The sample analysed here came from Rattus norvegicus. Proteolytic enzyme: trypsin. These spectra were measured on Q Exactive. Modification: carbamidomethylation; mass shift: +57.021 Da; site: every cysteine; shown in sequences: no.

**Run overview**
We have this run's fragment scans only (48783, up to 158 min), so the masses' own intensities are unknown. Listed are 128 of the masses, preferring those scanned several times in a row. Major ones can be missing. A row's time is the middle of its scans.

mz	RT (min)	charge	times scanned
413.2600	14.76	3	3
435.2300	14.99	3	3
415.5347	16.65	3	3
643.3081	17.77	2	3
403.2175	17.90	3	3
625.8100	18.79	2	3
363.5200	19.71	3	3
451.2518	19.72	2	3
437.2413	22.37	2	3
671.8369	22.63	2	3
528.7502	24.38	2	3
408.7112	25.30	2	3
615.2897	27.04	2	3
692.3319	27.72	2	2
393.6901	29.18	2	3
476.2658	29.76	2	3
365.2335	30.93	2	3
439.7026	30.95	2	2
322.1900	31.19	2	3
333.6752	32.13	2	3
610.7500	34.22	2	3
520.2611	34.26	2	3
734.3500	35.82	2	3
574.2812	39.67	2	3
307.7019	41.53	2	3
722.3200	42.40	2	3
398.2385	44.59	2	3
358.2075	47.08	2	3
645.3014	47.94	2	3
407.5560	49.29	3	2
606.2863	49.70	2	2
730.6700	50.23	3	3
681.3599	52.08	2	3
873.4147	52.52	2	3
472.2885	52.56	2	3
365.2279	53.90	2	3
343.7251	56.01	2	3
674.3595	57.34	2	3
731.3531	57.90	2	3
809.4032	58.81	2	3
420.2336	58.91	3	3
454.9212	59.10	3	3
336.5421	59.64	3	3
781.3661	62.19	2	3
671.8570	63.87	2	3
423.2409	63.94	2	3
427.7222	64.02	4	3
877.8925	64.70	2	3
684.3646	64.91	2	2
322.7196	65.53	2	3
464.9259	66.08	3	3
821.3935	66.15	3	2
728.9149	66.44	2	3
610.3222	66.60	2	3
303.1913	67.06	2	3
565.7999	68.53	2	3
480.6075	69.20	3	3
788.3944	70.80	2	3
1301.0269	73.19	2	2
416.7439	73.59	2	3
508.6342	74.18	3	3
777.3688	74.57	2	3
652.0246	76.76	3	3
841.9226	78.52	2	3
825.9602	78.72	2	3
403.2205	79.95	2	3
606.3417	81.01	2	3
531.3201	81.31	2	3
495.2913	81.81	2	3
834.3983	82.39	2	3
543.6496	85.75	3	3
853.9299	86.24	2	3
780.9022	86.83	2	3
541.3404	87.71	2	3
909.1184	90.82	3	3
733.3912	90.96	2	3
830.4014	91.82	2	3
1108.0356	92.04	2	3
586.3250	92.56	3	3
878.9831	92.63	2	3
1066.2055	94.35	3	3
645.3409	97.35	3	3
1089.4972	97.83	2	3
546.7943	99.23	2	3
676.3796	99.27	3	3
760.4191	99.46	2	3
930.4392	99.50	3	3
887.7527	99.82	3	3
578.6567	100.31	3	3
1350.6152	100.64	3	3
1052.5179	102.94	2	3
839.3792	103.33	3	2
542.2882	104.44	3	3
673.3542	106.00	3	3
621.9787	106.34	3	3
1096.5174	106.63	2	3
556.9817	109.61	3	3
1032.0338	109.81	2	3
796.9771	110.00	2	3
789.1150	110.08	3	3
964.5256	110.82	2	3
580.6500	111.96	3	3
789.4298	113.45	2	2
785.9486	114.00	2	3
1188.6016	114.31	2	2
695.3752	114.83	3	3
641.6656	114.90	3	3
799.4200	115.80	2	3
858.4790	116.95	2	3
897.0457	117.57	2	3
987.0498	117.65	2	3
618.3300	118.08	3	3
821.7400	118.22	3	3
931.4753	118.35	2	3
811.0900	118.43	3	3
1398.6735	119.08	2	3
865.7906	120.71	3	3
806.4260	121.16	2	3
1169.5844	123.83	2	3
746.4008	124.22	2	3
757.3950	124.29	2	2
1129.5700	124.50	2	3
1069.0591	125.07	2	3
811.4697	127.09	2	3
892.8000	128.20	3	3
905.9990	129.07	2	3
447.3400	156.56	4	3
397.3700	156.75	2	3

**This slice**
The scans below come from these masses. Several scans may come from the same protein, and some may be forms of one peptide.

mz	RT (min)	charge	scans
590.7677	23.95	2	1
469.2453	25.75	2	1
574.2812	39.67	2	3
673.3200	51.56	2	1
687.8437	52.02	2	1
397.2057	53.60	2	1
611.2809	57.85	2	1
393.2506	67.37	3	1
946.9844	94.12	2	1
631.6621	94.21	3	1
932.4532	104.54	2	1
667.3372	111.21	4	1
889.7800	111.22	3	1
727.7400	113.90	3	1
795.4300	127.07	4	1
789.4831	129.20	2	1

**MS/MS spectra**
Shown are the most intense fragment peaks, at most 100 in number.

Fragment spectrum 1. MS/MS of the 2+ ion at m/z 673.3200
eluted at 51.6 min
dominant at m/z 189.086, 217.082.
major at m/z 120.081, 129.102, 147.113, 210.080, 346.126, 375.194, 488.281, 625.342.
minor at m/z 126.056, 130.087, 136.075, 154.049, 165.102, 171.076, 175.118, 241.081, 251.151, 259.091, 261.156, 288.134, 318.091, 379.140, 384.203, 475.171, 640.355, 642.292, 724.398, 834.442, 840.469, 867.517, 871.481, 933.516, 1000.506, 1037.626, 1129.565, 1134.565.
Assignment: SEEEFVHINNK
Probability correct: 99%
Other possibilities: none in contention
Fragment ions: imm. F (120.081) | y1-H2O (129.102) | y1-NH3 (130.087) | y1 (147.113) | a2 (189.086) | b2 (217.082) | int EE-H2O (241.081) | int HI (251.151) | int EE (259.091) | y2 (261.156) | b3 (346.126) | y3 (375.194) | int FVH (384.203) | b4 (475.171) | y4 (488.281) | y5 (625.342) | y6 (724.398) | y7 (871.481) | y8 (1000.506) | y9 (1129.565)

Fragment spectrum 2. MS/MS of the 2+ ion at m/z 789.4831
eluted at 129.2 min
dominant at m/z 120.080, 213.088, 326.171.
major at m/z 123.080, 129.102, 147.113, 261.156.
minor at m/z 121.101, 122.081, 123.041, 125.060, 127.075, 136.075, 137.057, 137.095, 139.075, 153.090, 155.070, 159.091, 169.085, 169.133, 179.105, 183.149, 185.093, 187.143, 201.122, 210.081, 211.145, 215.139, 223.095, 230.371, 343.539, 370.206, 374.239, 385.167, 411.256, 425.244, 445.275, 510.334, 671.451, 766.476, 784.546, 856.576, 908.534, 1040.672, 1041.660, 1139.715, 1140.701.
Assignment: LPDLVNAAILLALNK
Probability correct: 99%
Other possibilities: none in contention
Fragment ions: y1-H2O (129.102) | y1 (147.113) | a2 (183.149) | b2 (211.145) | y2 (261.156) | b3 (326.171) | int NAAI (370.206) | y3 (374.239) | y4 (445.275) | y6 (671.451) | y11 (1139.715)

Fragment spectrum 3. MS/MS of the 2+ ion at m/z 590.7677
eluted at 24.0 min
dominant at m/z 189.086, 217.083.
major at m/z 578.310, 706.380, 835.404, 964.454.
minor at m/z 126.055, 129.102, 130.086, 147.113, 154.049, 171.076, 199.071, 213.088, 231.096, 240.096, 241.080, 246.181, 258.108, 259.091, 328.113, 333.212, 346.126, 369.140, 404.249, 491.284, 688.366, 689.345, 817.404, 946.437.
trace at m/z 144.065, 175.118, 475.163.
Assignment: SEEEQSSASVK
Probability correct: 99%
Other possibilities: none in contention
Fragment ions: y1-H2O (129.102) | y1-NH3 (130.086) | y1 (147.113) | a2 (189.086) | b2-H2O (199.071) | b2 (217.083) | int EE-CO (231.096) | int EQ-H2O (240.096) | int EE-H2O (241.080) | y2 (246.181) | int EQ (258.108) | int EE (259.091) | b3-H2O (328.113) | y3 (333.212) | b3 (346.126) | y4 (404.249) | b4 (475.163) | y5 (491.284) | y6 (578.310) | y7-H2O (688.366) | y7-NH3 (689.345) | y7 (706.380) | y8-H2O (817.404) | y8 (835.404) | y9-H2O (946.437) | y9 (964.454)

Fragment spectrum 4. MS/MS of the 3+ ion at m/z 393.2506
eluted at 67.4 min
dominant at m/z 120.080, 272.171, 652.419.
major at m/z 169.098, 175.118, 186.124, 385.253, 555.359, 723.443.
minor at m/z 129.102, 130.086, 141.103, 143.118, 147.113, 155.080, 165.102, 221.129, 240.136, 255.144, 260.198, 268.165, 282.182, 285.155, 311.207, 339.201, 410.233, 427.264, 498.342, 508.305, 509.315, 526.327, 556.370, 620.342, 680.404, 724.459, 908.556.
Assignment: not identified

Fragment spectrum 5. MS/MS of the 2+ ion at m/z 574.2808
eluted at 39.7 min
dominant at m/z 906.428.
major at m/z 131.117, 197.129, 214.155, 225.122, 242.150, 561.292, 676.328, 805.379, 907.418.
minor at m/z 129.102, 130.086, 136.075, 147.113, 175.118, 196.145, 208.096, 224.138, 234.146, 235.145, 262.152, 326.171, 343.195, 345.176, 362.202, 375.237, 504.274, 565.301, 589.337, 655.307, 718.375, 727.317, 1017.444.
Assignment: QITDKEEER
Probability correct: 40%
Other possibilities: none of these (confidence 60%)
Fragment ions: y1 (175.118) | a2 (214.155) | b2-H2O (224.138) | b2-NH3 (225.122) | b2 (242.150) | b3-NH3 (326.171) | b3 (343.195) | int TDK (345.176) | y6 (805.379) | y7 (906.428)

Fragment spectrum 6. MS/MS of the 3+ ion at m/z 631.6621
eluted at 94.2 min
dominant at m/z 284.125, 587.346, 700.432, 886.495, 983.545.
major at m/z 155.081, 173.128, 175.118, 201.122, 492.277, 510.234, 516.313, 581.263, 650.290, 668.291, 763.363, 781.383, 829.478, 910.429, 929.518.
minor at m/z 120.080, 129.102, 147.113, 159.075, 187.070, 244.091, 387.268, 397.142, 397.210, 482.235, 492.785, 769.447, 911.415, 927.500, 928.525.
Assignment: GSDHLASLEPGELAELVR
Probability correct: 99%
Other possibilities: none in contention
Fragment ions: int PG (155.081) | int AS (159.075) | int SL-CO (173.128) | y1 (175.118) | int GE (187.070) | int SL (201.122) | int EPG (284.125) | y3 (387.268) | b4 (397.142) | a5 (482.235) | y9 2+ (492.277) | b5 (510.234) | y4 (516.313) | b6 (581.263) | y5 (587.346) | b7-H2O (650.290) | b7 (668.291) | y6 (700.432) | b8-H2O (763.363) | b8 (781.383) | y7 (829.478) | y8 (886.495) | b9 (910.429) | y9 (983.545)

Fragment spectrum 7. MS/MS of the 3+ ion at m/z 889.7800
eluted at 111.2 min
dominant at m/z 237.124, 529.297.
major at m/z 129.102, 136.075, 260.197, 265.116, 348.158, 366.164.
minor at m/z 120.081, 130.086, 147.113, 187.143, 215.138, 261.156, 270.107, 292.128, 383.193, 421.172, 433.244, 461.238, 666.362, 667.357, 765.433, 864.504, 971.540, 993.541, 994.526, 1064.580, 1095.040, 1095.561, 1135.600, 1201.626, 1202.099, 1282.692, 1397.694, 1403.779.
Assignment: TYTIYQELEKDFAAEVVHPGDLK picked at isotope +1
Probability correct: 75%
Other possibilities: TYTIYQ(deam)ELEKDFAAEVVHPGDLK (confidence 20%)
The extra dalton could be deamidation or an isotope peak.
Fragment ions (top candidate): imm. F (120.081) | y1-H2O (129.102) | y1-NH3 (130.086) | imm. Y (136.075) | y1 (147.113) | int TI (215.138) | a2 (237.124) | y2 (260.197) | b2 (265.116) | int PGD (270.107) | int YQ (292.128) | b3-H2O (348.158) | b3 (366.164) | int PGDL (383.193) | int YQE (421.172) | b4-H2O (461.238) | y5 (529.297) | y6 (666.362) | y7 (765.433) | y8 (864.504) | y9 (993.541) | y10 (1064.580) | y11 (1135.600) | y21 2+ (1201.626) | y12 (1282.692) | y13 (1397.694)

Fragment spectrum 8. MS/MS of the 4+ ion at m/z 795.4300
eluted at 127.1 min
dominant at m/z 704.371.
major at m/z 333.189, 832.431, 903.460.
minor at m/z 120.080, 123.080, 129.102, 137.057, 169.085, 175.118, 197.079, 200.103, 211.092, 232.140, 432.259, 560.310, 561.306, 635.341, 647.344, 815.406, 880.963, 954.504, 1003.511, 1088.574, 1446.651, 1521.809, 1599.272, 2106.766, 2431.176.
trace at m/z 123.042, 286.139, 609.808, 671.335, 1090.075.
Assignment: IDLGVHVDGFIANVAHTFVIGVAQGSQVTGR picked at isotope +1
Probability correct: 90%
Other possibilities: none in contention
Fragment ions: imm. F (120.080) | y1 (175.118) | int AQ (200.103) | y2 (232.140) | int DLG (286.139) | y3 (333.189) | y4 (432.259) | y5 (560.310) | b6 (635.341) | y6 (647.344) | y7 (704.371) | y8-NH3 (815.406) | y8 (832.431) | y9 (903.460) | b19 2+ (1003.511) | b21 2+ (1088.574) | b15 (1521.809)

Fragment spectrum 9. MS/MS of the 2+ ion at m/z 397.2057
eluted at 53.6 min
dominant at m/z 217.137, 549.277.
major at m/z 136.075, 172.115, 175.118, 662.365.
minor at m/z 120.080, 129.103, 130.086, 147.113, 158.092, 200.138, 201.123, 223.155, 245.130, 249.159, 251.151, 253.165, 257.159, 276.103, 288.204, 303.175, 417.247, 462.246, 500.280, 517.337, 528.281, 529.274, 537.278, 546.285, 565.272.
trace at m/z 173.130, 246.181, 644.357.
Assignment: MLSGMVR
Probability correct: 95%
Other possibilities: none in contention
Fragment ions: y1-NH3 (158.092) | y1 (175.118) | int LS (201.123) | a2 (217.137) | b2 (245.130) | y2-NH3 (257.159) | y4 (462.246) | y5 (549.277) | y6 (662.365)

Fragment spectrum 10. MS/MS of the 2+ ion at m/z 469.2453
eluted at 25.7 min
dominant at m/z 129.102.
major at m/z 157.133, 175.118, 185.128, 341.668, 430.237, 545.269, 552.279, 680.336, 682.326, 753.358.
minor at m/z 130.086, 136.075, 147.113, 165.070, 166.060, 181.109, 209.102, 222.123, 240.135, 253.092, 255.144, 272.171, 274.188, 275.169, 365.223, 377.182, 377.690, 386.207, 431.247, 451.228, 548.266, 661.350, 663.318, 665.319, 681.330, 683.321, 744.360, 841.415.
Assignment: ALAHN(deam)GTPR
Probability correct: 99%
Other possibilities: none in contention
Fragment ions: a2 (157.133) | y1 (175.118) | int AH-CO (181.109) | b2 (185.128) | int AH (209.102) | int HN(deam) (253.092) | y2-NH3 (255.144) | y2 (272.171) | y6 2+ (341.668) | y7 2+ (377.182) | y4 (430.237) | y5 (545.269) | y6 (682.326) | y7 (753.358)

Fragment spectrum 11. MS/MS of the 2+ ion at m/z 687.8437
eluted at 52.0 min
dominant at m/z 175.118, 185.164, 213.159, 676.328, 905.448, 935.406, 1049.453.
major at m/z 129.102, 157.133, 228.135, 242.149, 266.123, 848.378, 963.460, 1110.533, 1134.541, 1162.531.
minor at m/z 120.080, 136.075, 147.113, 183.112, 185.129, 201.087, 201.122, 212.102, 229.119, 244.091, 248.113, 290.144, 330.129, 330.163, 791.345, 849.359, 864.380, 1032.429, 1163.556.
Assignment: LVINSGN(deam)GTVEDR
Probability correct: 99%
Other possibilities: none in contention
Fragment ions: y1 (175.118) | int TV-H2O (183.112) | a2 (185.164) | int TV (201.122) | b2 (213.159) | int IN (228.135) | int VE (229.119) | y2 (290.144) | int TVE (330.163) | y6 (676.328) | y7 (791.345) | y8 (848.378) | y9 (935.406) | y10-NH3 (1032.429) | y10 (1049.453) | y11 (1162.531)

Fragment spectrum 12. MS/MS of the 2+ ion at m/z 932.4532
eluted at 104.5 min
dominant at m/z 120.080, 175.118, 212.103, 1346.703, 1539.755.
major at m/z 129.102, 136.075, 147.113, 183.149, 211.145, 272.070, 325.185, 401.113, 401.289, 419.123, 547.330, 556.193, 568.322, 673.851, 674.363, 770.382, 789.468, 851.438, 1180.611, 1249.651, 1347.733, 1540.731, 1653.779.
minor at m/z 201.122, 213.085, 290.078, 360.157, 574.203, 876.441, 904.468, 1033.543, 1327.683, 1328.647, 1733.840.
Assignment: ECEVPPSLTPADVFFR
Probability correct: 90%
Other possibilities: none in contention
Fragment ions: imm. F (120.080) | y1 (175.118) | b2-H2O (272.070) | b2 (290.078) | b3-H2O (401.113) | b3 (419.123) | y4 (568.322) | y12 2+ (673.851) | y7 (851.438) | y11 (1249.651) | y12 (1346.703)

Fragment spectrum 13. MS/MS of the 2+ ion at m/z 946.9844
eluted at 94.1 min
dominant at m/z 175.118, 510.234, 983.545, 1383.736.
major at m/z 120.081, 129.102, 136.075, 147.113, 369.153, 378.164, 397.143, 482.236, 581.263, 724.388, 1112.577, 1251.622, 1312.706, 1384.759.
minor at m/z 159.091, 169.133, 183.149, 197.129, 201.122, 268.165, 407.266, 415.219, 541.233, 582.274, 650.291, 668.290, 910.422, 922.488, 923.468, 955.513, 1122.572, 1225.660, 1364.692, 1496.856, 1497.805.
The same neutral mass as scan 6, at another charge and at about the same time. Recurring here: scan 6's b4, b5, b6, b7, b9, y1 and y9.
Assignment: GSDHLASLEPGELAELVR
Probability correct: 90%
Other possibilities: none in contention
Fragment ions: y1 (175.118) | int SL (201.122) | b4 (397.143) | a5 (482.236) | b5 (510.234) | b6 (581.263) | b7-H2O (650.291) | b7 (668.290) | b9 (910.422) | y9 (983.545) | y10 (1112.577) | y11 (1225.660) | y12 (1312.706) | y13 (1383.736)

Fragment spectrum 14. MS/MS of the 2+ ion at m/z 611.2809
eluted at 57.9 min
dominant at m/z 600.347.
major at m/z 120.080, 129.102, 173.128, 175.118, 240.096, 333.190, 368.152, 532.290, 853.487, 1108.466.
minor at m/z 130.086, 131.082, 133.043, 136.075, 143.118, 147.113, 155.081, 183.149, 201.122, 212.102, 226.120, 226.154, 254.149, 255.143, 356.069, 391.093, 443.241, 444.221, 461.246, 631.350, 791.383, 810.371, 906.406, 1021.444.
Assignment: ISDDCVAQWK
Probability correct: 99%
Other possibilities: none in contention
Fragment ions: y1-H2O (129.102) | y1-NH3 (130.086) | imm. C(cam) (133.043) | y1 (147.113) | a2 (173.128) | b2 (201.122) | y2 (333.190) | int DDC (391.093) | y3-H2O (443.241) | y3-NH3 (444.221) | y3 (461.246) | y4 (532.290) | y5 (631.350) | y6 (791.383) | y7 (906.406) | y8 (1021.444) | y9 (1108.466)

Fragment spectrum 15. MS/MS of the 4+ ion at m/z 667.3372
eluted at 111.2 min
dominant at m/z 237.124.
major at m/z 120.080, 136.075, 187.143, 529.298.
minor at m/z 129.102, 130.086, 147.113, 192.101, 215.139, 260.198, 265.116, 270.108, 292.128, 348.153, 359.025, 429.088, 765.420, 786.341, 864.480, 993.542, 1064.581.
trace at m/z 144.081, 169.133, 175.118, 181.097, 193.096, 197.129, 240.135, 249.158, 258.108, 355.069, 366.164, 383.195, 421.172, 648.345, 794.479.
Assignment: TYTIYQELEKDFAAEVVHPGDLK
Probability correct: 90%
Other possibilities: none in contention
Fragment ions: imm. F (120.080) | y1-H2O (129.102) | y1-NH3 (130.086) | imm. Y (136.075) | y1 (147.113) | int TI-CO (187.143) | int TI-H2O (197.129) | int TI (215.139) | a2 (237.124) | int QE (258.108) | y2 (260.198) | b2 (265.116) | int PGD (270.108) | int YQ (292.128) | b3-H2O (348.153) | b3 (366.164) | int PGDL (383.195) | int YQE (421.172) | y5 (529.298) | y6-H2O (648.345) | y7 (765.420) | y8 (864.480) | y9 (993.542) | y10 (1064.581)

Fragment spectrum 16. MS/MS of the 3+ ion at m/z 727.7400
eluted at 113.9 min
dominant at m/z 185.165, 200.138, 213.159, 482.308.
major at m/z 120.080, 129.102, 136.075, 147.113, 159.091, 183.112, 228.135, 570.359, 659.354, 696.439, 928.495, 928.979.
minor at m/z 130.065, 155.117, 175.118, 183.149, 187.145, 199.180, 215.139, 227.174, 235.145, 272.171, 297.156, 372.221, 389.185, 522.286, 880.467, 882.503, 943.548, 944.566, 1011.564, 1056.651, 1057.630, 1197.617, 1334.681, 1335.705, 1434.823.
Assignment: VLLPPDVLHWEADTIPIPR
Probability correct: 99%
Other possibilities: none in contention
Fragment ions: imm. W (159.091) | y1 (175.118) | a2 (185.165) | b2 (213.159) | y2 (272.171) | y4 (482.308) | int PPDVLH (659.354) | y6 (696.439) | y8 (882.503) | y16 2+ (928.495) | y10 (1197.617) | y11 (1334.681)

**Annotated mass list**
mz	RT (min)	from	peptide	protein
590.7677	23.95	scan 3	SEEEQSSASVK	Hnrnpc
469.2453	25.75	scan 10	ALAHN(deam)GTPR	Rragc
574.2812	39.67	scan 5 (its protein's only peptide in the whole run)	QITDKEEER (only a guess)	Ppp4r3cl1, if the peptide is right (rests on one peptide)
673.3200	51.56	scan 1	SEEEFVHINNK	Kars1
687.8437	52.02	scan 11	LVINSGN(deam)GTVEDR	Cd44
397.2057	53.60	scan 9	MLSGMVR	Kars1
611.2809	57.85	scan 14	ISDDCVAQWK	Yars1
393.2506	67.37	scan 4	not assigned	-
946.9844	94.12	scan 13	GSDHLASLEPGELAELVR	Nans
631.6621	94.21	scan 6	GSDHLASLEPGELAELVR	Nans
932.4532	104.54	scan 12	ECEVPPSLTPADVFFR	Nup133
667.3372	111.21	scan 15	TYTIYQELEKDFAAEVVHPGDLK	Yars1
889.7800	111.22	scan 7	TYTIYQELEKDFAAEVVHPGDLK picked at isotope +1 (uncertain)	Yars1
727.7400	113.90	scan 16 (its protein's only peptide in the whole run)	VLLPPDVLHWEADTIPIPR	Stab1 (rests on one peptide)
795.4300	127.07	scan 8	IDLGVHVDGFIANVAHTFVIGVAQGSQVTGR picked at isotope +1	Pa2g4
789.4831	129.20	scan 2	LPDLVNAAILLALNK	Nup133

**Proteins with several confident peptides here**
- Scans 1 and 9: 2 peptides of Lysine--tRNA ligase (Kars1, Q5XIM7). These scans cover residues 194-204 and 386-392 of its 626 residues.
- Scans 2 and 12: 2 peptides of Nuclear pore complex protein Nup133 (Nup133, D3Z8B2). These scans cover residues 658-672 and 674-689 of its 1154 residues.
- Scans 7, 14 and 15: 2 peptides of Tyrosine--tRNA ligase, cytoplasmic (Yars1, Q4KM49). These scans cover residues 288-310 and 497-506 of its 528 residues.